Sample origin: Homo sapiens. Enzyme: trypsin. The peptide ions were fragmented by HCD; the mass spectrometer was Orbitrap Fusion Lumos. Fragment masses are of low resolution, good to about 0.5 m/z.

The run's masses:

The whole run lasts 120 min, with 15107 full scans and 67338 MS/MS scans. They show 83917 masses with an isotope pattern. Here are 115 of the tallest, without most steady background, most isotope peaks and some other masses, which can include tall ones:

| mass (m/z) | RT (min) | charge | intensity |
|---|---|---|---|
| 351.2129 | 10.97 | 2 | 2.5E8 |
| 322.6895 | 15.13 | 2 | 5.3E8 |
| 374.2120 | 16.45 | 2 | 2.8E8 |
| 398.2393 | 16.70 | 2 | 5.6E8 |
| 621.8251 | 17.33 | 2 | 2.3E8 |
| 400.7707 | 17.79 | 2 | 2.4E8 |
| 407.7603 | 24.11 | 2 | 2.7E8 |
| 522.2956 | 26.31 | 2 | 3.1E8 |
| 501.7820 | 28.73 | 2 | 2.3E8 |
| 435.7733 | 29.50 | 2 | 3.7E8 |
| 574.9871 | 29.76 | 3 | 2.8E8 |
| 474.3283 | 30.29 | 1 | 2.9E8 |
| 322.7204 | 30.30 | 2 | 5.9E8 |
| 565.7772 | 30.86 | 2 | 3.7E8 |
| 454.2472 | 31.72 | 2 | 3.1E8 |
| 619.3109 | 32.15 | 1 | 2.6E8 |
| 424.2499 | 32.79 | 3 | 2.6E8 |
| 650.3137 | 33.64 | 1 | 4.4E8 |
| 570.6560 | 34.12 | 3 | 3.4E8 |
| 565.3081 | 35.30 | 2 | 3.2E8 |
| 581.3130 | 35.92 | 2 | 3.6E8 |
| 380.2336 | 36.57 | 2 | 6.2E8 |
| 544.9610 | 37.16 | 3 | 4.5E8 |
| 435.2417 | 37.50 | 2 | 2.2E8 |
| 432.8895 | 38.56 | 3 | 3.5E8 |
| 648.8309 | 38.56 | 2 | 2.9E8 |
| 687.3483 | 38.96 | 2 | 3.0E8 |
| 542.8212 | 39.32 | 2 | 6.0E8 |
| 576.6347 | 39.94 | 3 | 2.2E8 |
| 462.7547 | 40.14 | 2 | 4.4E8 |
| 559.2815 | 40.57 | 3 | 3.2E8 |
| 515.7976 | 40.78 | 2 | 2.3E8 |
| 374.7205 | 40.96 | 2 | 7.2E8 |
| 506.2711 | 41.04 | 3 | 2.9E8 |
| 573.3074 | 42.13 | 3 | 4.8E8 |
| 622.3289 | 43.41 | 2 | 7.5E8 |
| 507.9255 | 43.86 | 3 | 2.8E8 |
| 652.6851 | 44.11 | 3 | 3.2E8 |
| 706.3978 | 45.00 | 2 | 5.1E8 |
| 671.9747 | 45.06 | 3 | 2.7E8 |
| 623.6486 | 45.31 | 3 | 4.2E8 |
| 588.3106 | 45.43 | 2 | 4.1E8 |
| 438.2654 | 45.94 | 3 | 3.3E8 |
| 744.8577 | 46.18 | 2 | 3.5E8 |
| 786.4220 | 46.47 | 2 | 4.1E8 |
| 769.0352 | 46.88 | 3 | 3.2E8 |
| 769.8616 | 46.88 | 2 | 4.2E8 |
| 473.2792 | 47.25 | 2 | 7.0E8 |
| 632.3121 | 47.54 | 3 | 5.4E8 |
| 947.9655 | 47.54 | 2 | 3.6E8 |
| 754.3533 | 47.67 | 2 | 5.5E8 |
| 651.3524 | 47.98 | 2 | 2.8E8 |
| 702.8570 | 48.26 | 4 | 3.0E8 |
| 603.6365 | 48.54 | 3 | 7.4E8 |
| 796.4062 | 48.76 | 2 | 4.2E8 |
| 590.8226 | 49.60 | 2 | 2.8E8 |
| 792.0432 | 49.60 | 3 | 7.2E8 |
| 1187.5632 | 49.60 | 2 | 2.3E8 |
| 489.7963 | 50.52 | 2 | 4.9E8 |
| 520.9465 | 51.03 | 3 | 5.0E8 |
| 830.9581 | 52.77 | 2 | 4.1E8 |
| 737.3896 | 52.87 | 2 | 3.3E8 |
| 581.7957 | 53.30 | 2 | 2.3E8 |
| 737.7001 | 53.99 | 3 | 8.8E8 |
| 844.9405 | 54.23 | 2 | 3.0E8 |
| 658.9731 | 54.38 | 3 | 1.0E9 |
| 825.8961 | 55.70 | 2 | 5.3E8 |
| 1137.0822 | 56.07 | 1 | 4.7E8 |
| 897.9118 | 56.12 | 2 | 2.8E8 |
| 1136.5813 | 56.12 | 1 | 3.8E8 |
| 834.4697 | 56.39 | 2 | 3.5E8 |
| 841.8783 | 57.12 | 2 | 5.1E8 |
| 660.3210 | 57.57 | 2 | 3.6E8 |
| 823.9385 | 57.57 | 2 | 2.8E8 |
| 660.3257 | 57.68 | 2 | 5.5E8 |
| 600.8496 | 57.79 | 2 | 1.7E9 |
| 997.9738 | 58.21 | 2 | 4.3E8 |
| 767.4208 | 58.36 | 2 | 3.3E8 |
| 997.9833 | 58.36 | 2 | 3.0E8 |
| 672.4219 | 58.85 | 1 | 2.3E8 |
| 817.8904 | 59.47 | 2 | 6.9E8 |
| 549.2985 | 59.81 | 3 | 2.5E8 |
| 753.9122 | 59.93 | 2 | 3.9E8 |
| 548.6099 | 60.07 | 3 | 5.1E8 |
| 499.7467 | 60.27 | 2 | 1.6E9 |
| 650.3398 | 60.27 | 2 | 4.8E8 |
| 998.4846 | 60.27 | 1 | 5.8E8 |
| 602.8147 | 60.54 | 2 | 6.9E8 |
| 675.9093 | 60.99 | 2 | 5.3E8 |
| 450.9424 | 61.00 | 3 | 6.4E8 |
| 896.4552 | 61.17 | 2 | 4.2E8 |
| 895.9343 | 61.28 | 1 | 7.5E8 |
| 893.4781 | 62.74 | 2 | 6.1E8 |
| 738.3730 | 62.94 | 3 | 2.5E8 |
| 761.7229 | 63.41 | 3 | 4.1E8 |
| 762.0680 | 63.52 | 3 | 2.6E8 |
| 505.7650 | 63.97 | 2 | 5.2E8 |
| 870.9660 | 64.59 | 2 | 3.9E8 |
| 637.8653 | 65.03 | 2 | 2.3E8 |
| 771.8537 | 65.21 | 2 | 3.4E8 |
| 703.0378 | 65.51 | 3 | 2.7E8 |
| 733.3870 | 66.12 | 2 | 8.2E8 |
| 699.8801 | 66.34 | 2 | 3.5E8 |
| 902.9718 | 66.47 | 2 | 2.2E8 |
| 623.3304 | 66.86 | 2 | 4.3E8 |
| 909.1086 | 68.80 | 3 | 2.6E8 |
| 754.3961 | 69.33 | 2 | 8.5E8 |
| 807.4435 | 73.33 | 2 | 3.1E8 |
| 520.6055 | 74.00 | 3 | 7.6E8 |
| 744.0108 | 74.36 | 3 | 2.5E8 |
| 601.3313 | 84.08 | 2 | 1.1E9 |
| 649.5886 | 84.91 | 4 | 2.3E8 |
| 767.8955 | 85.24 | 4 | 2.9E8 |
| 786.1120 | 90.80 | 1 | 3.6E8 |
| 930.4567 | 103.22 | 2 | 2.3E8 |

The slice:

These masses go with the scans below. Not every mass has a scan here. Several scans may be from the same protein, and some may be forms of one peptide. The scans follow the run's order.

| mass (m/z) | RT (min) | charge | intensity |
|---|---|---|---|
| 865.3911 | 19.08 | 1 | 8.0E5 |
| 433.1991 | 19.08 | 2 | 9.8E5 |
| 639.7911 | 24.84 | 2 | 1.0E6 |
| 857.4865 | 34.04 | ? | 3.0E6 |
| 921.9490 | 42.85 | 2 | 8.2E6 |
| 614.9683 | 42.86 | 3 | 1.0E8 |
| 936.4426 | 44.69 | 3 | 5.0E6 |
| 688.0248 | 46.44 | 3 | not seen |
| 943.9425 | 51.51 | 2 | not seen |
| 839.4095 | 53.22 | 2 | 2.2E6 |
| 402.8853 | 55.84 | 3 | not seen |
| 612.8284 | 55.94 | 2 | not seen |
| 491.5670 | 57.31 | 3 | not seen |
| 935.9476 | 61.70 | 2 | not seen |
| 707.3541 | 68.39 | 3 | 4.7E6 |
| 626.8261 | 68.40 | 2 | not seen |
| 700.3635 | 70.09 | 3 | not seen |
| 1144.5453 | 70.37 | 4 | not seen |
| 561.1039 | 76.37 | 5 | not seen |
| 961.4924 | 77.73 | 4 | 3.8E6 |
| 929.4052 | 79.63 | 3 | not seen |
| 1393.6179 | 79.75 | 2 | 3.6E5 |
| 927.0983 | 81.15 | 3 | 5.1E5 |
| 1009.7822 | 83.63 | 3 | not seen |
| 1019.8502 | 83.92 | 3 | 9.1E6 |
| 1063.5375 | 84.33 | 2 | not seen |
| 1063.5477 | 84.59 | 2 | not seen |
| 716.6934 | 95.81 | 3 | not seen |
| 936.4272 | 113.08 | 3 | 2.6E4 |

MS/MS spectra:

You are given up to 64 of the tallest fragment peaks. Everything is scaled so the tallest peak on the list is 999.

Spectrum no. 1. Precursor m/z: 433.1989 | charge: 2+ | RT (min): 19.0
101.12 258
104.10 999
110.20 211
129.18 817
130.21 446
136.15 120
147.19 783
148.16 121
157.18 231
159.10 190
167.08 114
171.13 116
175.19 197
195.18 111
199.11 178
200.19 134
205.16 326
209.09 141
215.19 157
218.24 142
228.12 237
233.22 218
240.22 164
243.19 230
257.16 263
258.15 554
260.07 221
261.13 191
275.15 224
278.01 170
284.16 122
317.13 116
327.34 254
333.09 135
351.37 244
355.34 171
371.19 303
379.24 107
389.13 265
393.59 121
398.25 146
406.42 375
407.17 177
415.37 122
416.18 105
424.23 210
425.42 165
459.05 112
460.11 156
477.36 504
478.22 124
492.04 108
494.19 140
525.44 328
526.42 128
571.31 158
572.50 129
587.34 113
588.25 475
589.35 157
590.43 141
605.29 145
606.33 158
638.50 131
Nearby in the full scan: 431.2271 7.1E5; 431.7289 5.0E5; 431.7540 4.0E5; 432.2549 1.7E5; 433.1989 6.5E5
Peptide candidates:
1. [+27.9949]-TMQAMQK | 90%
Peaks accounted for: 147.19 y1 | 275.15 y2 | 406.42 y3 | 477.36 y4 | 605.29 y5 | 389.13 b3 | 129.18 y1-H2O | 243.19 b2-H2O | 371.19 b3-H2O | 233.22 a2 | 424.23 precursor-H2O++ | 104.10 imm. M | 478.22 y4 13C

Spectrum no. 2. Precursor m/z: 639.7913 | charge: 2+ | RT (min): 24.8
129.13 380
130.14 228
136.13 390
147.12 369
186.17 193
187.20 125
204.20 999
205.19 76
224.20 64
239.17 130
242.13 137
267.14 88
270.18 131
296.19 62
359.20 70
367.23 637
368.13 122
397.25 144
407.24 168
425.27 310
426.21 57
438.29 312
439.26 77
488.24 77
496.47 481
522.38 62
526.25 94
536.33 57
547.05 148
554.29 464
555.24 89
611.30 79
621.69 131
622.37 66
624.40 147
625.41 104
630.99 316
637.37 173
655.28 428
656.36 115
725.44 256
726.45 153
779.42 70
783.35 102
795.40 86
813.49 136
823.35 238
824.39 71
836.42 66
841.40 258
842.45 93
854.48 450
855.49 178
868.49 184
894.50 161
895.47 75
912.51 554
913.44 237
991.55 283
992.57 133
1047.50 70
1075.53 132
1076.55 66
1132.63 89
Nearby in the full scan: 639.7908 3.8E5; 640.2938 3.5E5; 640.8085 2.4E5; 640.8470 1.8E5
Peptide candidates:
1. [+27.9949]-ASTHETWAYGK | 85%
Peaks accounted for: 147.12 y1 | 204.20 y2 | 367.23 y3 | 438.29 y4 | 624.40 y5 | 725.44 y6 | 854.48 y7 | 991.55 y8 | 496.47 y8++ | 547.05 y9++ | 425.27 b4 | 554.29 b5 | 655.28 b6 | 841.40 b7 | 912.51 b8 | 1075.53 b9 | 1132.63 b10 | 129.13 y1-H2O | 186.17 y2-H2O | 836.42 y7-H2O | 270.18 b3-H2O | 407.24 b4-H2O | 536.33 b5-H2O | 637.37 b6-H2O | 823.35 b7-H2O | 894.50 b8-H2O | 397.25 a4 | 526.25 a5 | 1047.50 a9 | 630.99 precursor-H2O++ | 136.13 imm. Y | 368.13 y3 13C | 426.21 b4 13C | 439.26 y4 13C | 555.24 b5 13C | 656.36 b6 13C | 726.45 y6 13C | 842.45 b7 13C | 855.49 y7 13C | 913.44 b8 13C | 992.57 y8 13C | 1076.55 b9 13C

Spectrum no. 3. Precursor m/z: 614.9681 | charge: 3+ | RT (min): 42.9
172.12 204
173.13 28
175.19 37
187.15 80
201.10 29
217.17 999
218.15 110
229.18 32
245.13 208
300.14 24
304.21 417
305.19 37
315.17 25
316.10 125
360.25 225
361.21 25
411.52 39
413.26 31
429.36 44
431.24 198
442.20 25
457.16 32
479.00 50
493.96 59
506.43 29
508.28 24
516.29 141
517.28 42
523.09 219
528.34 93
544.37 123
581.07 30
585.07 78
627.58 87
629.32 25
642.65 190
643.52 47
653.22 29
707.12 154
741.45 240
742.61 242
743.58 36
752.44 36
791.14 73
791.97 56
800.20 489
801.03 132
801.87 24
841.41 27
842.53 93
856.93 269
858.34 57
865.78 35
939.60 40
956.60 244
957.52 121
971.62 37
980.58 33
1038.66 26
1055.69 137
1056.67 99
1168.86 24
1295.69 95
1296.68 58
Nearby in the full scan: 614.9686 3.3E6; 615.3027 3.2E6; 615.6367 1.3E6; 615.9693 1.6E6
Peptide candidates:
1. MLDAEDIVNTPKPDER | 99%
Peaks accounted for: 175.19 y1 | 304.21 y2 | 516.29 y4 | 741.45 y6 | 842.53 y7 | 956.60 y8 | 479.00 y8++ | 1055.69 y9 | 528.34 y9++ | 585.07 y10++ | 642.65 y11++ | 707.12 y12++ | 742.61 y13++ | 800.20 y14++ | 856.93 y15++ | 245.13 b2 | 360.25 b3 | 431.24 b4 | 413.26 b4-H2O | 217.17 a2 | 361.21 b3 13C | 517.28 y4 13C | 957.52 y8 13C | 1056.67 y9 13C

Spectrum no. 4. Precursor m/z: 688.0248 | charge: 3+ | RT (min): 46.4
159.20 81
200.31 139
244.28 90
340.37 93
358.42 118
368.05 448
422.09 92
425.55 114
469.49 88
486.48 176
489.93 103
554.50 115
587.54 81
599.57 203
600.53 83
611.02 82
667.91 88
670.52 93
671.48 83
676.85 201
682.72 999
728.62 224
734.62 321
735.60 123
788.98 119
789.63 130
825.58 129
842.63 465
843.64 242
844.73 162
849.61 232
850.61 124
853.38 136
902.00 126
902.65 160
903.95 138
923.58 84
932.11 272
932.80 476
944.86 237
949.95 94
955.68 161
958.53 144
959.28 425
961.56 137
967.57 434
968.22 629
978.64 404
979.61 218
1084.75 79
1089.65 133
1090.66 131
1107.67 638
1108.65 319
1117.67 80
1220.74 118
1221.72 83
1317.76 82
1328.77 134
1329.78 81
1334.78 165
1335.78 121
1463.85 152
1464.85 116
Peptide candidates:
1. KAGTQIENIEEDFRNGLK | 99%
Peaks accounted for: 587.54 y5 | 734.62 y6 | 368.05 y6++ | 849.61 y7 | 425.55 y7++ | 978.64 y8 | 489.93 y8++ | 1107.67 y9 | 554.50 y9++ | 1220.74 y10 | 611.02 y10++ | 1334.78 y11 | 667.91 y11++ | 1463.85 y12 | 788.98 y13++ | 853.38 y14++ | 903.95 y15++ | 932.11 y16++ | 967.57 y17++ | 200.31 b2 | 358.42 b4 | 486.48 b5 | 599.57 b6 | 728.62 b7 | 842.63 b8 | 422.09 b8++ | 955.68 b9 | 1084.75 b10 | 1328.77 b12 | 902.00 b16++ | 1089.65 y9-H2O | 1317.76 y11-NH3 | 340.37 b4-H2O | 825.58 b8-NH3 | 958.53 b17++ or y17-H2O++ | 600.53 b6 13C | 735.60 y6 13C | 843.64 b8 13C | 850.61 y7 13C | 979.61 y8 13C | 1108.65 y9 13C | 1221.72 y10 13C | 1329.78 b12 13C | 1335.78 y11 13C | 1464.85 y12 13C

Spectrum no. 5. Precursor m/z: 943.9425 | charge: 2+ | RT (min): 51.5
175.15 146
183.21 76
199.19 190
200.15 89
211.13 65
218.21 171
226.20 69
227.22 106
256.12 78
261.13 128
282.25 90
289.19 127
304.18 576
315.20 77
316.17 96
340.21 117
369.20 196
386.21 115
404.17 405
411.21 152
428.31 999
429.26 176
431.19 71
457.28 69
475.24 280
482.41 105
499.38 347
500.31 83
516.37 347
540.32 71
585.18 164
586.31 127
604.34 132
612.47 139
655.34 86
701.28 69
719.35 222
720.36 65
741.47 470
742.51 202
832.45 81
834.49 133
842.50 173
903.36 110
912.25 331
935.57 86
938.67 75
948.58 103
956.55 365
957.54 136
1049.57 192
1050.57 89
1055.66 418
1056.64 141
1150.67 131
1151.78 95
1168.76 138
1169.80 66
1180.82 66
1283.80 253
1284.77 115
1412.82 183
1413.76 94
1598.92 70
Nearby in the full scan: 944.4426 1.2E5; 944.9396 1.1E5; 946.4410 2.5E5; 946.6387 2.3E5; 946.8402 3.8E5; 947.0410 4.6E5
Against scan 3, the neutral mass is about 43.99 Da heavier. The peaks in common include scan 3's y1, y2, y4, y6, y7, y8, y9 and y10++. Shifted by that mass: that scan's b2 to 289.19, b3 to 404.17, b4 to 475.24.
Peptide candidates:
1. [+27.9949]-M[+15.9949]LDAEDIVNTPKPDER | 60%
Peaks accounted for: 175.15 y1 | 304.18 y2 | 516.37 y4 | 741.47 y6 | 842.50 y7 | 956.55 y8 | 1055.66 y9 | 1168.76 y10 | 585.18 y10++ | 1283.80 y11 | 1412.82 y12 | 1598.92 y14 | 289.19 b2 | 404.17 b3 | 475.24 b4 | 604.34 b5 | 719.35 b6 | 832.45 b7 | 499.38 y4-NH3 | 938.67 y8-H2O | 1150.67 y10-H2O | 386.21 b3-H2O | 457.28 b4-H2O | 701.28 b6-H2O | 261.13 a2 | 500.31 y4-NH3 13C | 720.36 b6 13C | 742.51 y6 13C | 957.54 y8 13C | 1056.64 y9 13C | 1151.78 y10-H2O 13C | 1169.80 y10 13C | 1284.77 y11 13C | 1413.76 y12 13C

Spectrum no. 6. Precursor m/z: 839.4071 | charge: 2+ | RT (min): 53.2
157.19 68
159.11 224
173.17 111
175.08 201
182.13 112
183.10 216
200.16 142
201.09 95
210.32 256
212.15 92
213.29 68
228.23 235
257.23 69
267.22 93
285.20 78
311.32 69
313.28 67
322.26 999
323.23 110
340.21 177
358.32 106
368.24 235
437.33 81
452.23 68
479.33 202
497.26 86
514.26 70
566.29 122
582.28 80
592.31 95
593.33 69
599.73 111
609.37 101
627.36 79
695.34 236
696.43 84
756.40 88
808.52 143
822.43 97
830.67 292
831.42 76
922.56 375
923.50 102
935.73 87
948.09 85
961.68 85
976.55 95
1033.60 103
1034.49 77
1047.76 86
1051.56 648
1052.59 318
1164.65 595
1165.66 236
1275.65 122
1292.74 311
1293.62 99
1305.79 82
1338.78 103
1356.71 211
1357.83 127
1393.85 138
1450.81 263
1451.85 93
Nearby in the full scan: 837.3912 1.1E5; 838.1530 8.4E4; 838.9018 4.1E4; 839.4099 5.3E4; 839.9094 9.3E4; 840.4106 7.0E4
Peptide candidates:
1. [+27.9949]-KAGTQIENIEEDFR | 85%
Peaks accounted for: 175.08 y1 | 322.26 y2 | 437.33 y3 | 566.29 y4 | 695.34 y5 | 808.52 y6 | 922.56 y7 | 1051.56 y8 | 1164.65 y9 | 1292.74 y10 | 1393.85 y11 | 1450.81 y12 | 228.23 b2 | 285.20 b3 | 514.26 b5 | 627.36 b6 | 756.40 b7 | 1356.71 b12 | 1275.65 y10-NH3 | 267.22 b3-H2O | 368.24 b4-H2O | 497.26 b5-NH3 | 609.37 b6-H2O | 1338.78 b12-H2O | 200.16 a2 | 257.23 a3 | 358.32 a4 | 830.67 precursor-H2O++ | 696.43 y5 13C | 923.50 y7 13C | 1052.59 y8 13C | 1165.66 y9 13C | 1293.62 y10 13C | 1357.83 b12 13C | 1451.85 y12 13C

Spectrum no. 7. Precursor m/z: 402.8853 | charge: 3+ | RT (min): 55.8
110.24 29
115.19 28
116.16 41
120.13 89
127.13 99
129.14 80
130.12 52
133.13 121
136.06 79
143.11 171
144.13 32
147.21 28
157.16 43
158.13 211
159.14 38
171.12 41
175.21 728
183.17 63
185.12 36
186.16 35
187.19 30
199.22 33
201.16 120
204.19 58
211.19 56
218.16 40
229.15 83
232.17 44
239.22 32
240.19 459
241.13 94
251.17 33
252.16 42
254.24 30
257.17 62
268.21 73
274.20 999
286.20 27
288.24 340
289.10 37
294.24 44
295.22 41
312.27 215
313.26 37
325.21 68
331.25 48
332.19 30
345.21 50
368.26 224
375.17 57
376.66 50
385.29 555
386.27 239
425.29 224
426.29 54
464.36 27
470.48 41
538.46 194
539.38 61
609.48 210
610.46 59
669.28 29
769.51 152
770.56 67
Peptide candidates:
1. D[-18.0106]GLGLC[+57.0215]ALIHR | 85%
Peaks accounted for: 175.21 y1 | 312.27 y2 | 425.29 y3 | 538.46 y4 | 609.48 y5 | 769.51 y6 | 385.29 y6++ | 470.48 y8++ | 268.21 b3 | 325.21 b4 | 158.13 y1-NH3 | 127.13 a2 | 240.19 a3 | 110.24 imm. H | 426.29 y3 13C | 539.38 y4 13C | 610.46 y5 13C | 770.56 y6 13C

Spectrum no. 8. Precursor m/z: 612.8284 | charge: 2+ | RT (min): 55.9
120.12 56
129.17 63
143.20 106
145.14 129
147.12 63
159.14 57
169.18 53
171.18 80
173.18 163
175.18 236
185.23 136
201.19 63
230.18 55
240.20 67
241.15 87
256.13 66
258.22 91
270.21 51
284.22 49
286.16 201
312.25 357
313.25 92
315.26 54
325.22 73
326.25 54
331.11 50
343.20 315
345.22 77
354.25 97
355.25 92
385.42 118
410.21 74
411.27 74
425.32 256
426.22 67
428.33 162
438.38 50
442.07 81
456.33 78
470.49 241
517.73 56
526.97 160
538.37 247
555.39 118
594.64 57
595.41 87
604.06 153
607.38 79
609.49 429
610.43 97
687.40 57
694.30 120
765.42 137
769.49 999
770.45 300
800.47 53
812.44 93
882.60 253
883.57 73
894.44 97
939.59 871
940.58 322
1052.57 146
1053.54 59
Relative to scan 7, the neutral mass is about 18.01 Da heavier. The peaks in common include scan 7's y1, y2, y3, y4, y5, y6, y6++ and y8++. Moved by the same mass: that scan's b3 to 286.16, b4 to 343.20.
Peptide candidates:
1. DGLGLC[+57.0215]ALIHR | 99%
Peaks accounted for: 175.18 y1 | 312.25 y2 | 425.32 y3 | 538.37 y4 | 609.49 y5 | 769.49 y6 | 385.42 y6++ | 882.60 y7 | 442.07 y7++ | 939.59 y8 | 470.49 y8++ | 1052.57 y9 | 526.97 y9++ | 555.39 y10++ | 173.18 b2 | 286.16 b3 | 343.20 b4 | 456.33 b5 | 687.40 b7 | 800.47 b8 | 325.22 b4-H2O | 438.38 b5-H2O | 145.14 a2 | 258.22 a3 | 315.26 a4 | 428.33 a5 | 604.06 precursor-H2O++ | 426.22 y3 13C | 610.43 y5 13C | 770.45 y6 13C | 883.57 y7 13C | 940.58 y8 13C | 1053.54 y9 13C

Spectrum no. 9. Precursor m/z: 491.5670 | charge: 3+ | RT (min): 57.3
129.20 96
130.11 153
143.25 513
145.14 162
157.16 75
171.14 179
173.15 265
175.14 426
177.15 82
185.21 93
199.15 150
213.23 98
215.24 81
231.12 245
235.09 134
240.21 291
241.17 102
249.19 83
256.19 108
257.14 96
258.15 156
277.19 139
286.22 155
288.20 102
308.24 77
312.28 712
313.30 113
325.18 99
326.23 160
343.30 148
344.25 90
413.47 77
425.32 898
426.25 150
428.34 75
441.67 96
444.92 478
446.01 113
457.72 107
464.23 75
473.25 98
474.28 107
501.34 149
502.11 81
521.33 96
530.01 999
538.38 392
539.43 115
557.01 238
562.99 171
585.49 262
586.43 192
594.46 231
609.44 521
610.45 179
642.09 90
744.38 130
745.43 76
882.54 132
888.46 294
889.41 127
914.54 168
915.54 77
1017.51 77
Relative to scan 8, this peptide measures about 248.04 Da heavier. Recurring here: that scan's b2, b3, b4, y1, y2, y3, y4 and y5. Moved by the same mass, divided by the ion's charge: that scan's y6 to 1017.51, y8++ to 594.46.
Peptide candidates:
1. DGLGLC[+305.0682]ALIHR | 85%
Peaks accounted for: 175.14 y1 | 312.28 y2 | 425.32 y3 | 213.23 y3++ | 538.38 y4 | 609.44 y5 | 1017.51 y6 | 594.46 y8++ | 173.15 b2 | 286.22 b3 | 343.30 b4 | 521.33 y4-NH3 | 325.18 b4-H2O | 145.14 a2 | 258.15 a3 | 428.34 a5 | 426.25 y3 13C | 539.43 y4 13C | 610.45 y5 13C

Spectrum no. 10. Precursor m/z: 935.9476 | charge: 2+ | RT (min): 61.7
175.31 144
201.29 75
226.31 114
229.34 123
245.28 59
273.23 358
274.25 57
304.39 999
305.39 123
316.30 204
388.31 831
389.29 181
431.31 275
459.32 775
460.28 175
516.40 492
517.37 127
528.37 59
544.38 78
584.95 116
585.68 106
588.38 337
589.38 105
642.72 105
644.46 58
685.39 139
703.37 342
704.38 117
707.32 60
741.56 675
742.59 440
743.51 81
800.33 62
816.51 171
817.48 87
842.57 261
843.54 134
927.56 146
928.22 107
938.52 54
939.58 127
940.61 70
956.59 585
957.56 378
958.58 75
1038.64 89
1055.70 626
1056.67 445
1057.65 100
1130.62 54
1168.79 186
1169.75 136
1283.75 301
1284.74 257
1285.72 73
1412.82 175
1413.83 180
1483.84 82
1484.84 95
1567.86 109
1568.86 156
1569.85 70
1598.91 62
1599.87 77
Relative to scan 3, this peptide measures about 28.00 Da heavier. The peaks in common include scan 3's y7, y8, y9, y9++, y10++, y11++, y12++ and y14++. Shifted by that mass: that scan's b2 to 273.23, b3 to 388.31, b4 to 459.32.
Peptide candidates:
1. [+27.9949]-MLDAEDIVNTPKPDER | 85%
Peaks accounted for: 175.31 y1 | 304.39 y2 | 516.40 y4 | 644.46 y5 | 741.56 y6 | 842.57 y7 | 956.59 y8 | 1055.70 y9 | 528.37 y9++ | 1168.79 y10 | 584.95 y10++ | 1283.75 y11 | 642.72 y11++ | 1412.82 y12 | 707.32 y12++ | 1483.84 y13 | 1598.91 y14 | 800.33 y14++ | 273.23 b2 | 388.31 b3 | 459.32 b4 | 588.38 b5 | 703.37 b6 | 816.51 b7 | 1130.62 b10 | 1567.86 b14 | 938.52 y8-H2O | 939.58 y8-NH3 | 1038.64 y9-NH3 | 685.39 b6-H2O | 245.28 a2 | 431.31 a4 | 389.29 b3 13C | 460.28 b4 13C | 517.37 y4 13C | 589.38 b5 13C | 704.38 b6 13C | 817.48 b7 13C | 843.54 y7 13C | 940.61 y8-NH3 13C | 957.56 y8 13C | 1056.67 y9 13C | 1169.75 y10 13C | 1284.74 y11 13C | 1413.83 y12 13C | 1484.84 y13 13C | 1599.87 y14 13C

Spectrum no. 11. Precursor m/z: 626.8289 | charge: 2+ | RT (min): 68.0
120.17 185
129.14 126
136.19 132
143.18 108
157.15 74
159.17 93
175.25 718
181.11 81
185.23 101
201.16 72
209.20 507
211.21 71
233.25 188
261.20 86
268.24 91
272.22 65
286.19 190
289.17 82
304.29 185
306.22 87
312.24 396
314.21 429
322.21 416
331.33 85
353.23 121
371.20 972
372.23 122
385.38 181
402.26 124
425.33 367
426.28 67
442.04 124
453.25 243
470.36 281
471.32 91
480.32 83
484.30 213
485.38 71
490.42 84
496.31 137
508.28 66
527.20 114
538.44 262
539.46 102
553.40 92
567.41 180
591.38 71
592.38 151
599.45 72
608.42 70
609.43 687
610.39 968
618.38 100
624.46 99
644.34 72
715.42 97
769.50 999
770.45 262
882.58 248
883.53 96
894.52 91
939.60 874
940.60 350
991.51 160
Against scan 8, this peptide measures about 28.00 Da heavier. Recurring here: scan 8's y4, y5, y6, y6++, y7, y7++, y8 and y8++. Moved by the same mass: scan 8's b2 to 201.16, b3 to 314.21, b4 to 371.20, b5 to 484.30, b7 to 715.42.
Peptide candidates:
1. [+27.9949]-DGLGLC[+57.0215]ALIHR | 90%
Peaks accounted for: 175.25 y1 | 312.24 y2 | 425.33 y3 | 538.44 y4 | 609.43 y5 | 769.50 y6 | 385.38 y6++ | 882.58 y7 | 442.04 y7++ | 939.60 y8 | 470.36 y8++ | 201.16 b2 | 314.21 b3 | 371.20 b4 | 484.30 b5 | 644.34 b6 | 715.42 b7 | 157.15 y1-H2O | 591.38 y5-H2O | 592.38 y5-NH3 | 353.23 b4-H2O | 286.19 a3 | 372.23 b4 13C | 426.28 y3 13C | 485.38 b5 13C | 539.46 y4 13C | 770.45 y6 13C | 883.53 y7 13C | 940.60 y8 13C

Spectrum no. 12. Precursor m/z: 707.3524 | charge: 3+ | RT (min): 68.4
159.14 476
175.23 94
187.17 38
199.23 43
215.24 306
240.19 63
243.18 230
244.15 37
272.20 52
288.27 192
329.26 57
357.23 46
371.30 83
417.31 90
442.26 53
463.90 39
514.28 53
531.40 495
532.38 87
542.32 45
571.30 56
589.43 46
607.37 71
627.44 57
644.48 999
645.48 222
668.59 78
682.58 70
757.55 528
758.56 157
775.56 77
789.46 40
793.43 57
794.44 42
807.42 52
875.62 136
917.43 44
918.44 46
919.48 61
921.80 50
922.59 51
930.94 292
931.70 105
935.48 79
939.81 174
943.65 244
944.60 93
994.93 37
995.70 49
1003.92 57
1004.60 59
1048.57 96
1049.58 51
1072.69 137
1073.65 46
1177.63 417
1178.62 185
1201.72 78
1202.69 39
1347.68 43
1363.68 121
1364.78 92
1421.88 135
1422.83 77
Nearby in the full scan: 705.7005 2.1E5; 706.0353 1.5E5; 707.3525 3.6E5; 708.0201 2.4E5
Peptide candidates:
1. LEQAEKGYEEWLLNEIR | 90%
Peaks accounted for: 175.23 y1 | 288.27 y2 | 417.31 y3 | 531.40 y4 | 644.48 y5 | 757.55 y6 | 943.65 y7 | 1072.69 y8 | 1201.72 y9 | 1421.88 y11 | 775.56 y12++ | 875.62 y14++ | 939.81 y15++ | 243.18 b2 | 371.30 b3 | 442.26 b4 | 571.30 b5 | 919.48 b8 | 1048.57 b9 | 1177.63 b10 | 589.43 b10++ | 1363.68 b11 | 514.28 y4-NH3 | 627.44 y5-NH3 | 215.24 a2 | 159.14 imm. W | 532.38 y4 13C | 645.48 y5 13C | 758.56 y6 13C | 944.60 y7 13C | 1049.58 b9 13C | 1073.65 y8 13C | 1178.62 b10 13C | 1202.69 y9 13C | 1422.83 y11 13C

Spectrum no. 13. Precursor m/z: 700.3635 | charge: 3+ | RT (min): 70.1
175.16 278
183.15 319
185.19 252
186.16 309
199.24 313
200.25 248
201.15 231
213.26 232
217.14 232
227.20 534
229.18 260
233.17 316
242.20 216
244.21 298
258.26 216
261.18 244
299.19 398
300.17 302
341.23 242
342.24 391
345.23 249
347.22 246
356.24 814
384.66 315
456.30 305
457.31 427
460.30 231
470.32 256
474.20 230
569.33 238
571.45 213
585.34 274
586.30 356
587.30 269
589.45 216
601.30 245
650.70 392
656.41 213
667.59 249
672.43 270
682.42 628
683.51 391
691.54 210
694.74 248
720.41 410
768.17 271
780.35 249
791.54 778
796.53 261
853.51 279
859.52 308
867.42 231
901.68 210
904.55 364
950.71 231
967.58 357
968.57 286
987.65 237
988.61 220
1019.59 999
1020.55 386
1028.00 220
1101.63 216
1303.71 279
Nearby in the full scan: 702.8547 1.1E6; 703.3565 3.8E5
Peptide candidates:
1. LNKDDPIGNIN[+0.9840]LAMEIAEK | 95%
Peaks accounted for: 347.22 y3 | 460.30 y4 | 589.45 y5 | 720.41 y6 | 791.54 y7 | 904.55 y8 | 1019.59 y9 | 1303.71 y12 | 356.24 b3 | 586.30 b5 | 342.24 b6++ | 796.53 b7 | 853.51 b8 | 967.58 b9 | 258.26 y2-H2O | 571.45 y5-H2O | 569.33 b5-NH3 | 694.74 precursor-H2O+++ | 1020.55 y9 13C

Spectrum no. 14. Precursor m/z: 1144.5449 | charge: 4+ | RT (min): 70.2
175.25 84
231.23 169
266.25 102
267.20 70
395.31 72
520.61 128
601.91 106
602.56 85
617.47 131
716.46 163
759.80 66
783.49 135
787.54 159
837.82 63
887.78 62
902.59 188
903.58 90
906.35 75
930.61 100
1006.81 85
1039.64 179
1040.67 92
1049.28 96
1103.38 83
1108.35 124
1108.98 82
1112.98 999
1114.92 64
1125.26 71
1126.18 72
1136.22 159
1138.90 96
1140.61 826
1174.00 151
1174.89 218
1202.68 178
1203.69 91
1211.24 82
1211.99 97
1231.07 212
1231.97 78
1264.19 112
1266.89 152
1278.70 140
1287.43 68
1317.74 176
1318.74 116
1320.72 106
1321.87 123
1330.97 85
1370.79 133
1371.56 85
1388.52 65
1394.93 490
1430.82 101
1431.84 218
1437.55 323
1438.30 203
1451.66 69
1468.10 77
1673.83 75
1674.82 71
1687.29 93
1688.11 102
Peptide candidates:
1. KHEAFESDLAAHQ[+0.9840]DRVEQIAAIAQELNELDYHDAVNVNDR | 30%
2. KHEAFESDLAAHQDRVEQ[+0.9840]IAAIAQELNELDYHDAVNVNDR | 25%
3. KHEAFESDLAAHQDR[+0.9840]VEQIAAIAQELNELDYHDAVNVNDR | 10%
4. KHEAFESDLAAHQDRVEQIAAIAQELN[+0.9840]ELDYHDAVNVNDR | 5%
Peaks accounted for, assuming the first: 175.25 y1 | 617.47 y5 | 716.46 y6 | 787.54 y7 | 902.59 y8 | 1039.64 y9 | 1202.68 y10 | 601.91 y10++ | 1317.74 y11 | 1430.82 y12 | 1673.83 y14 | 837.82 y14++ | 1114.92 y19++ | 1278.70 y34+++ | 1437.55 y38+++ | 266.25 b2 | 395.31 b3 | 759.80 b20+++ | 1174.89 b21++ | 783.49 b21+++ | 1231.07 b22++ | 1266.89 b23++ | 1330.97 b24++ | 887.78 b24+++ | 930.61 b25+++ | 1451.66 b26++ | 1687.29 b30++ | 1287.43 b34+++ | 1320.72 b35+++ | 1468.10 b39+++ | 520.61 y9++ or b9-H2O++ | 1049.28 b28+++ or y18-H2O++ | 1321.87 b24-H2O++ or y35+++ | 1370.79 y24++ or y36+++ | 903.58 y8 13C | 1040.67 y9 13C | 1203.69 y10 13C | 1674.82 y14 13C

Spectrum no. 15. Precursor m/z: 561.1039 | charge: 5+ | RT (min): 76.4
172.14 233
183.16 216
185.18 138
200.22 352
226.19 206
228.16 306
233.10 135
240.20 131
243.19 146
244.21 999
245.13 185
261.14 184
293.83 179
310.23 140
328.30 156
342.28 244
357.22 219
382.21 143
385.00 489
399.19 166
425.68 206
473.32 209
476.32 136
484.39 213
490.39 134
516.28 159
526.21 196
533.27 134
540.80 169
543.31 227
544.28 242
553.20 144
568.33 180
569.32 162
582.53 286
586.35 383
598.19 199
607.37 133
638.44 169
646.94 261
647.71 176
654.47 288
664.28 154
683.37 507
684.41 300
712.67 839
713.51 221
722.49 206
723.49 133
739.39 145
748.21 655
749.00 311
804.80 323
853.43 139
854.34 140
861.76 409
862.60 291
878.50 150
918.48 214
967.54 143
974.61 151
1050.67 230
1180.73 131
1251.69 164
Relative to scan 13, this peptide measures about 702.41 Da heavier. The peaks in common include scan 13's b5, b6++, b8 and b9.
Peptide candidates:
1. LNKDDPIGNINLAMEIAEKHLDIPK | 99%
Peaks accounted for: 244.21 y2 | 357.22 y3 | 722.49 y6 | 490.39 y8++ | 1050.67 y9 | 582.53 y10++ | 646.94 y11++ | 712.67 y12++ | 748.21 y13++ | 804.80 y14++ | 861.76 y15++ | 228.16 b2 | 586.35 b5 | 293.83 b5++ | 683.37 b6 | 342.28 b6++ | 853.43 b8 | 967.54 b9 | 484.39 b9++ | 540.80 b10++ | 654.47 b12++ | 226.19 y2-H2O | 200.22 a2 | 328.30 a3 | 568.33 b5-H2O or y5-NH3

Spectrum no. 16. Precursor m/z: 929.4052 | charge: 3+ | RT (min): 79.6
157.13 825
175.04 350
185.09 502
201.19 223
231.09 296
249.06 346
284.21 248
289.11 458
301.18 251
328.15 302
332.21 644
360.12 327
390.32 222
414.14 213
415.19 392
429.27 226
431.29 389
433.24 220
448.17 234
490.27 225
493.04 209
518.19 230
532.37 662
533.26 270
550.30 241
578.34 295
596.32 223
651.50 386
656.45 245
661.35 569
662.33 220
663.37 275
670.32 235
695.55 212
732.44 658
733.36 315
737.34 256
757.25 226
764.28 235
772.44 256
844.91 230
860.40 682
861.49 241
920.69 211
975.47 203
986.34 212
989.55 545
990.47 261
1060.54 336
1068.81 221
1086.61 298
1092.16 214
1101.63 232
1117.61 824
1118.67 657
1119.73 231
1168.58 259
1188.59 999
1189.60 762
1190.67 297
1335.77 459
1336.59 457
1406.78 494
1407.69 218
Peptide candidates:
1. AIM[+15.9949]TYVSC[+47.9847]FYHAFAGAEQAETAANR | 85%
Peaks accounted for: 175.04 y1 | 289.11 y2 | 360.12 y3 | 431.29 y4 | 532.37 y5 | 661.35 y6 | 732.44 y7 | 860.40 y8 | 989.55 y9 | 1060.54 y10 | 1117.61 y11 | 1188.59 y12 | 1335.77 y13 | 1406.78 y14 | 772.44 y15++ | 185.09 b2 | 332.21 b3 | 433.24 b4 | 596.32 b5 | 844.91 y16-H2O++ | 1168.58 y21-H2O++ | 578.34 b5-H2O | 157.13 y1-H2O or a2 | 533.26 y5 13C | 662.33 y6 13C | 733.36 y7 13C | 861.49 y8 13C | 990.47 y9 13C | 1118.67 y11 13C | 1189.60 y12 13C | 1336.59 y13 13C | 1407.69 y14 13C

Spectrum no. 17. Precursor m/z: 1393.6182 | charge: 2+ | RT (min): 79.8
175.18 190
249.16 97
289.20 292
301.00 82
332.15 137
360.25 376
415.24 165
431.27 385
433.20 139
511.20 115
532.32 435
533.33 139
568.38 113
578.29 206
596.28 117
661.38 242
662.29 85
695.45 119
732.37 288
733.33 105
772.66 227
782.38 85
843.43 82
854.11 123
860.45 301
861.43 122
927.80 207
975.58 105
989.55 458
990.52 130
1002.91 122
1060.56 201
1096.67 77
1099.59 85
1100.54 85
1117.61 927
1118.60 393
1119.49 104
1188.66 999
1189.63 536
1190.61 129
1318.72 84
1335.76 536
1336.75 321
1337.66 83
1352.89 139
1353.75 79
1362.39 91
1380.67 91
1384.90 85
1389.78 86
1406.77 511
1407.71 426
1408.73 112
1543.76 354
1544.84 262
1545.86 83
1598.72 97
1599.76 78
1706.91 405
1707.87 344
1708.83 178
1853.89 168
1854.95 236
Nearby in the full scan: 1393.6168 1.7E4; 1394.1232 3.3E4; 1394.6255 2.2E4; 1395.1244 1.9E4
The same neutral mass as scan 16, in a different charge state and at about the same time. Shared peaks include scan 16's y8, y9, y10, y11, y12, y13, y14 and y15++.
Peptide candidates:
1. AIM[+15.9949]TYVSC[+47.9847]FYHAFAGAEQAETAANR | 90%
Peaks accounted for: 175.18 y1 | 289.20 y2 | 360.25 y3 | 431.27 y4 | 532.32 y5 | 661.38 y6 | 732.37 y7 | 860.45 y8 | 989.55 y9 | 1060.56 y10 | 1117.61 y11 | 1188.66 y12 | 1335.76 y13 | 1406.77 y14 | 1543.76 y15 | 772.66 y15++ | 1706.91 y16 | 854.11 y16++ | 1853.89 y17 | 927.80 y17++ | 1002.91 y18++ | 332.15 b3 | 433.20 b4 | 596.28 b5 | 695.45 b6 | 782.38 b7 | 1380.67 b11 | 1598.72 b13 | 843.43 y8-NH3 | 1099.59 y11-H2O | 1100.54 y11-NH3 | 1318.72 y13-NH3 | 1389.78 y14-NH3 | 415.24 b4-H2O | 578.29 b5-H2O | 568.38 a5 | 1384.90 precursor-H2O++ | 533.33 y5 13C | 662.29 y6 13C | 733.33 y7 13C | 861.43 y8 13C | 990.52 y9 13C | 1118.60 y11 13C | 1189.63 y12 13C | 1336.75 y13 13C | 1407.71 y14 13C | 1544.84 y15 13C | 1599.76 b13 13C | 1707.87 y16 13C | 1854.95 y17 13C

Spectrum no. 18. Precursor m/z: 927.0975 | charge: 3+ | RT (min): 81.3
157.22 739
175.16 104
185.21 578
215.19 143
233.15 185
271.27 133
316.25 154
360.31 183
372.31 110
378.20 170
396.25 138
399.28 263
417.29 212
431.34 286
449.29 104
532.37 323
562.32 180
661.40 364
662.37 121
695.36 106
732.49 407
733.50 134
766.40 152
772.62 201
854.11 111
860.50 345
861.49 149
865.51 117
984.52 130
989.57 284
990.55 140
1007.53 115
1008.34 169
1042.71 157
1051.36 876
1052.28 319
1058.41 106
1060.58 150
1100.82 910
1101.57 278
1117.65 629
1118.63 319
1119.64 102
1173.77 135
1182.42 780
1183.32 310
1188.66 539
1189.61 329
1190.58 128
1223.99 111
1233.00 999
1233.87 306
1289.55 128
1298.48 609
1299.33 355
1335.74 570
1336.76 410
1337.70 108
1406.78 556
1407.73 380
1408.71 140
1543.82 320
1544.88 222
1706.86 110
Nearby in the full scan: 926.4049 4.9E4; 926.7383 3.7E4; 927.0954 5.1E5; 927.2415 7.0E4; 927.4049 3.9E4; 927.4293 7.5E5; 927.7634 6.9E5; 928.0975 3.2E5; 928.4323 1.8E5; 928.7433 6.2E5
Against scan 16, the neutral mass is about 6.92 Da lighter. Recurring here: scan 16's y8, y9, y10, y11, y12, y13, y14 and y15++.
Peptide candidates:
1. AIMTYVSC[+57.0215]FYHAFAGAEQAETAANR | 99%
Peaks accounted for: 175.16 y1 | 360.31 y3 | 431.34 y4 | 532.37 y5 | 661.40 y6 | 732.49 y7 | 860.50 y8 | 989.57 y9 | 1060.58 y10 | 1117.65 y11 | 1188.66 y12 | 1335.74 y13 | 1406.78 y14 | 1543.82 y15 | 772.62 y15++ | 1706.86 y16 | 854.11 y16++ | 1007.53 y18++ | 1100.82 y20++ | 1182.42 y21++ | 1233.00 y22++ | 1298.48 y23++ | 185.21 b2 | 316.25 b3 | 417.29 b4 | 766.40 b7 | 271.27 y2-H2O | 399.28 b4-H2O | 562.32 b5-H2O | 157.22 a2 or y1-H2O | 1051.36 y19++ or b19-H2O++ | 662.37 y6 13C | 733.50 y7 13C | 861.49 y8 13C | 990.55 y9 13C | 1118.63 y11 13C | 1189.61 y12 13C | 1336.76 y13 13C | 1407.73 y14 13C | 1544.88 y15 13C

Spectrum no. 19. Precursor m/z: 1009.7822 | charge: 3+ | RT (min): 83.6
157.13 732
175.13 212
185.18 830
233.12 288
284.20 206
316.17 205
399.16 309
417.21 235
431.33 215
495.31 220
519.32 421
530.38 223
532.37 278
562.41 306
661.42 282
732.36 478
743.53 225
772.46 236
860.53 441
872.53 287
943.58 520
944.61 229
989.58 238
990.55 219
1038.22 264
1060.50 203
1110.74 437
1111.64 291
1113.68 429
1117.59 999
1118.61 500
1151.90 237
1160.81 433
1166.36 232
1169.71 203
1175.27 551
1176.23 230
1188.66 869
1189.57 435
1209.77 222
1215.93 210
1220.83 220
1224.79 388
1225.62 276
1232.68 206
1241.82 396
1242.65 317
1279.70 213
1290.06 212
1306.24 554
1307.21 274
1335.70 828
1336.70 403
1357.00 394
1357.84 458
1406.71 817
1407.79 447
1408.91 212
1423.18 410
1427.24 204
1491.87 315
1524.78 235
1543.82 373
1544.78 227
Against scan 18, this peptide measures about 248.05 Da heavier. Recurring here: scan 18's y9, y10, y11, y12, y13, y14, y15 and y15++. Moved by the same mass, divided by the ion's charge: that scan's y20++ to 1224.79, y21++ to 1306.24, y22++ to 1357.00.
Peptide candidates:
1. AIMTYVSC[+305.0682]FYHAFAGAEQAETAANR | 85%
Peaks accounted for: 175.13 y1 | 431.33 y4 | 532.37 y5 | 661.42 y6 | 732.36 y7 | 860.53 y8 | 989.58 y9 | 495.31 y9++ | 1060.50 y10 | 1117.59 y11 | 1188.66 y12 | 1335.70 y13 | 1406.71 y14 | 1543.82 y15 | 772.46 y15++ | 1175.27 y19++ | 1224.79 y20++ | 1306.24 y21++ | 1357.00 y22++ | 185.18 b2 | 316.17 b3 | 417.21 b4 | 1427.24 b24++ | 1290.06 b21-H2O++ | 157.13 y1-H2O or a2 | 1118.61 y11 13C | 1189.57 y12 13C | 1336.70 y13 13C | 1407.79 y14 13C | 1544.78 y15 13C

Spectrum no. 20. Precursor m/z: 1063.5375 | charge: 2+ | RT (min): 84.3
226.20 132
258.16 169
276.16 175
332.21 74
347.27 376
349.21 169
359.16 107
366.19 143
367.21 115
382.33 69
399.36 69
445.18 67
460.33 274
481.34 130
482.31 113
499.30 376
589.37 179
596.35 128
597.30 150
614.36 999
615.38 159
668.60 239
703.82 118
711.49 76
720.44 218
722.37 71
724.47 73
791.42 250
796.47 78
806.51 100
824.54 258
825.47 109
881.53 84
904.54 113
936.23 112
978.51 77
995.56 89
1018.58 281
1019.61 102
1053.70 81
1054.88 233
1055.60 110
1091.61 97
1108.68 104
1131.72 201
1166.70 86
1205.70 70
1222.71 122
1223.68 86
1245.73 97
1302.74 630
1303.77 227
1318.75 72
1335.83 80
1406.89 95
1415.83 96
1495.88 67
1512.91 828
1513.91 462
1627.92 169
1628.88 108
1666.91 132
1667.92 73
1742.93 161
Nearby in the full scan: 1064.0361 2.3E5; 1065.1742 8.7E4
Against scan 13, the neutral mass is about 26.99 Da heavier. The peaks in common include scan 13's y3, y4, y5, y6, y7 and y8.
Peptide candidates:
1. [+27.9949]-LNKDDPIGNINLAMEIAEK | 90%
Peaks accounted for: 276.16 y2 | 347.27 y3 | 460.33 y4 | 589.37 y5 | 720.44 y6 | 791.42 y7 | 904.54 y8 | 1018.58 y9 | 1131.72 y10 | 1245.73 y11 | 1302.74 y12 | 1415.83 y13 | 1512.91 y14 | 1627.92 y15 | 1742.93 y16 | 936.23 y17++ | 499.30 b4 | 614.36 b5 | 711.49 b6 | 824.54 b7 | 881.53 b8 | 995.56 b9 | 1108.68 b10 | 1222.71 b11 | 1335.83 b12 | 668.60 b12++ | 1406.89 b13 | 1666.91 b15 | 258.16 y2-H2O | 1495.88 y14-NH3 | 366.19 b3-H2O | 481.34 b4-H2O | 596.35 b5-H2O | 597.30 b5-NH3 | 806.51 b7-H2O | 978.51 b9-NH3 | 1091.61 b10-NH3 | 1205.70 b11-NH3 | 1318.75 b12-NH3 | 796.47 a7 | 1054.88 precursor-H2O++ | 615.38 b5 13C | 825.47 b7 13C | 1019.61 y9 13C | 1223.68 b11 13C | 1303.77 y12 13C | 1513.91 y14 13C | 1628.88 y15 13C | 1667.92 b15 13C

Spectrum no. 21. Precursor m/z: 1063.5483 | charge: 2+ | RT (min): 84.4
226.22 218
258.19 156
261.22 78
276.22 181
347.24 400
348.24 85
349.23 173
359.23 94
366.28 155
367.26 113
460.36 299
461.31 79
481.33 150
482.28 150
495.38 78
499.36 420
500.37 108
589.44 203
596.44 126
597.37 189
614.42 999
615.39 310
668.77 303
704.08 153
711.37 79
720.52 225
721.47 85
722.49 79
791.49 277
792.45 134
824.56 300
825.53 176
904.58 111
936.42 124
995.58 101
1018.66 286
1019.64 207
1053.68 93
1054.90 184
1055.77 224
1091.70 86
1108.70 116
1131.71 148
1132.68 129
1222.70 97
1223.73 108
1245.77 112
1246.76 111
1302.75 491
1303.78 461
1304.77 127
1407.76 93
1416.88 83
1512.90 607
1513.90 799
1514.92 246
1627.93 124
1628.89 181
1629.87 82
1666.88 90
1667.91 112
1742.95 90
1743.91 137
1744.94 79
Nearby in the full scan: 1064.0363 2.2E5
The same precursor as scan 20 and at about the same time. Recurring here: that scan's y8, y9, y10, y11, y12, y14, y15 and y16.
Peptide candidates:
1. [+27.9949]-LNKDDPIGNINLAMEIAEK | 85%
Peaks accounted for: 276.22 y2 | 347.24 y3 | 460.36 y4 | 589.44 y5 | 720.52 y6 | 791.49 y7 | 904.58 y8 | 1018.66 y9 | 1131.71 y10 | 1245.77 y11 | 1302.75 y12 | 1512.90 y14 | 1627.93 y15 | 1742.95 y16 | 499.36 b4 | 614.42 b5 | 711.37 b6 | 824.56 b7 | 995.58 b9 | 1108.70 b10 | 1222.70 b11 | 668.77 b12++ | 704.08 b13++ | 1666.88 b15 | 258.19 y2-H2O | 366.28 b3-H2O | 481.33 b4-H2O | 596.44 b5-H2O | 597.37 b5-NH3 | 1091.70 b10-NH3 | 1054.90 precursor-H2O++ | 461.31 y4 13C | 500.37 b4 13C | 615.39 b5 13C | 721.47 y6 13C | 792.45 y7 13C | 825.53 b7 13C | 1019.64 y9 13C | 1132.68 y10 13C | 1246.76 y11 13C | 1303.78 y12 13C | 1667.91 b15 13C

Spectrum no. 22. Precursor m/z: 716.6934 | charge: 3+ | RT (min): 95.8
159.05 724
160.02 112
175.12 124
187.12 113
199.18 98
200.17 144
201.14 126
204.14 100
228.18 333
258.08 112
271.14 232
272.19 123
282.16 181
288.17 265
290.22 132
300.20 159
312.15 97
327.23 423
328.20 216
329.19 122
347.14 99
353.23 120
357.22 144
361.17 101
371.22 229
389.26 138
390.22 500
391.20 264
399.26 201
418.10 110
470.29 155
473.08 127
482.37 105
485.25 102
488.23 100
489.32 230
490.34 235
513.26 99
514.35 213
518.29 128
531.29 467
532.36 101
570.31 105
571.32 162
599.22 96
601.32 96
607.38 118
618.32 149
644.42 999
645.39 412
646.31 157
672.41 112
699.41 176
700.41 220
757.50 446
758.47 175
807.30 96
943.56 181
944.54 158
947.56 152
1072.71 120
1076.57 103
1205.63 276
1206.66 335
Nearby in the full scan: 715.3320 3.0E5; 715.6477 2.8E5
Relative to scan 12, this peptide measures about 28.02 Da heavier. Recurring here: that scan's y1, y2, y4, y5, y6, y7 and y8. Moved by the same mass: that scan's b2 to 271.14, b3 to 399.26, b4 to 470.29, b5 to 599.22, b8 to 947.56.
Peptide candidates:
1. [+27.9949]-LEQAEKGYEEWLLNEIR | 85%
Peaks accounted for: 175.12 y1 | 288.17 y2 | 531.29 y4 | 644.42 y5 | 757.50 y6 | 943.56 y7 | 1072.71 y8 | 601.32 y9++ | 271.14 b2 | 399.26 b3 | 470.29 b4 | 599.22 b5 | 947.56 b8 | 1076.57 b9 | 1205.63 b10 | 513.26 y4-H2O | 371.22 a3 | 571.32 a5 | 699.41 a6 | 159.05 imm. W | 532.36 y4 13C | 645.39 y5 13C | 758.47 y6 13C

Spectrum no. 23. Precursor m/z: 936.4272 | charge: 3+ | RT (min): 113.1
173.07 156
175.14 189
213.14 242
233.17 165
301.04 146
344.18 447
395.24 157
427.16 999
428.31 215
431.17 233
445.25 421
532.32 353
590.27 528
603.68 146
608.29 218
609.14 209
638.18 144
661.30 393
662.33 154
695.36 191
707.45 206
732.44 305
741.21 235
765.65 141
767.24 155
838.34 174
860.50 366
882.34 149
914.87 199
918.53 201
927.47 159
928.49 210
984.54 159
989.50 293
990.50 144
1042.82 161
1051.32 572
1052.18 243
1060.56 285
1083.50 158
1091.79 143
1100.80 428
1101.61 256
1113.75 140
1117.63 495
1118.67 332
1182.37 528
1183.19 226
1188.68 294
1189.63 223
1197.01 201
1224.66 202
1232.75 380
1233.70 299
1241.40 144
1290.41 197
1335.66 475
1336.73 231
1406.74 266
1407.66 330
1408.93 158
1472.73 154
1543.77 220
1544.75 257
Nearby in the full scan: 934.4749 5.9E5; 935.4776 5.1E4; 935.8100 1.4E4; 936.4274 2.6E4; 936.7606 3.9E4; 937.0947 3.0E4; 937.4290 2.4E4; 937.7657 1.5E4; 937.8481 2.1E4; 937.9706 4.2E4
Against scan 18, this peptide measures about 27.99 Da heavier. Shared peaks include scan 18's y11, y12, y13, y14, y15, y20++, y21++ and y22++. Moved by the same mass: scan 18's b2 to 213.14, b3 to 344.18, b4 to 445.25.
Peptide candidates:
1. [+27.9949]-AIMTYVSC[+57.0215]FYHAFAGAEQAETAANR | 85%
Peaks accounted for: 175.14 y1 | 532.32 y5 | 661.30 y6 | 732.44 y7 | 860.50 y8 | 989.50 y9 | 1060.56 y10 | 1117.63 y11 | 1188.68 y12 | 1335.66 y13 | 1406.74 y14 | 1543.77 y15 | 927.47 y17++ | 1051.32 y19++ | 1100.80 y20++ | 1182.37 y21++ | 1232.75 y22++ | 213.14 b2 | 344.18 b3 | 445.25 b4 | 608.29 b5 | 707.45 b6 | 1472.73 b12 | 1224.66 b22++ | 918.53 y17-H2O++ | 427.16 b4-H2O | 590.27 b5-H2O | 1083.50 b9-H2O | 431.17 y4 or y8++ | 428.31 b4-H2O 13C | 662.33 y6 13C | 990.50 y9 13C | 1118.67 y11 13C | 1189.63 y12 13C | 1336.73 y13 13C | 1544.75 y15 13C

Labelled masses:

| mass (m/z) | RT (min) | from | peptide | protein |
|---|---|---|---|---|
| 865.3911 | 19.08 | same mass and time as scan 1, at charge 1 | [+27.9949]-TMQAMQK | ACTN2 |
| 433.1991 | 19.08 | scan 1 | [+27.9949]-TMQAMQK | ACTN2 |
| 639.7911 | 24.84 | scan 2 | [+27.9949]-ASTHETWAYGK | ACTN2 |
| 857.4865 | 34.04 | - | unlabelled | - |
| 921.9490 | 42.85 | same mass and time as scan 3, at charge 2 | MLDAEDIVNTPKPDER | ACTN2 |
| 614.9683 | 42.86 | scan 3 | MLDAEDIVNTPKPDER | ACTN2 |
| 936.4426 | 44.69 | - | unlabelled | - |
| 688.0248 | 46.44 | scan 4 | KAGTQIENIEEDFRNGLK | ACTN2 (or a close relative) |
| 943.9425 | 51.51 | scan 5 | [+27.9949]-M[+15.9949]LDAEDIVNTPKPDER (uncertain) | ACTN2, if the peptide is right |
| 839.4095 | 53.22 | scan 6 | [+27.9949]-KAGTQIENIEEDFR | ACTN2 (or a close relative) |
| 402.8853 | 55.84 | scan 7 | D[-18.0106]GLGLC[+57.0215]ALIHR | ACTN2 |
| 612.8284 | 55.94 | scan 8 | DGLGLC[+57.0215]ALIHR | ACTN2 |
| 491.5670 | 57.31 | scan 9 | DGLGLC[+305.0682]ALIHR | ACTN2 |
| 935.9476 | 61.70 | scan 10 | [+27.9949]-MLDAEDIVNTPKPDER | ACTN2 |
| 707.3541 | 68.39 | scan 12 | LEQAEKGYEEWLLNEIR | ACTN2 (or a close relative) |
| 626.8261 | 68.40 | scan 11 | [+27.9949]-DGLGLC[+57.0215]ALIHR | ACTN2 |
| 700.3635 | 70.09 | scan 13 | LNKDDPIGNIN[+0.9840]LAMEIAEK | ACTN2 |
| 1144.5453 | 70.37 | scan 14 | KHEAFESDLAAHQ[+0.9840]DRVEQIAAIAQELNELDYHDAVNVNDR (only a guess) | ACTN2, if the peptide is right |
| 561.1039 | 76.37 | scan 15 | LNKDDPIGNINLAMEIAEKHLDIPK | ACTN2 |
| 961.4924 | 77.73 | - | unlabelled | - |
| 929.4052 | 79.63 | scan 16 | AIM[+15.9949]TYVSC[+47.9847]FYHAFAGAEQAETAANR | ACTN2 (or a close relative) |
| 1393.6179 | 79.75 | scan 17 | AIM[+15.9949]TYVSC[+47.9847]FYHAFAGAEQAETAANR | ACTN2 (or a close relative) |
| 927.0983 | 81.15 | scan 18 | AIMTYVSC[+57.0215]FYHAFAGAEQAETAANR | ACTN2 (or a close relative) |
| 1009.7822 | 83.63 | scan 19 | AIMTYVSC[+305.0682]FYHAFAGAEQAETAANR | ACTN2 (or a close relative) |
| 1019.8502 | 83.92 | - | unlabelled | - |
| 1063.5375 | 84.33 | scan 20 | [+27.9949]-LNKDDPIGNINLAMEIAEK | ACTN2 |
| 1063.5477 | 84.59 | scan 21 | [+27.9949]-LNKDDPIGNINLAMEIAEK | ACTN2 |
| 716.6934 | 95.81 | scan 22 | [+27.9949]-LEQAEKGYEEWLLNEIR | ACTN2 (or a close relative) |
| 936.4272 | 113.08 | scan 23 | [+27.9949]-AIMTYVSC[+57.0215]FYHAFAGAEQAETAANR | ACTN2 (or a close relative) |

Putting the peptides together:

- Scans 1, 2, 3, 4, 6, 7, 8, 9, 10, 11, 12, 13, 15, 16, 17, 18, 19, 20, 21, 22 and 23: 10 peptides of Alpha-actinin-2 (ACTN2, P35609). These scans cover residues 54-71, 182-192, 203-268, 312-318, 378-394 and 410-420 of its 894 residues. 4 of the peptides could also come from a close relative. Scans 5 and 14 may belong here too.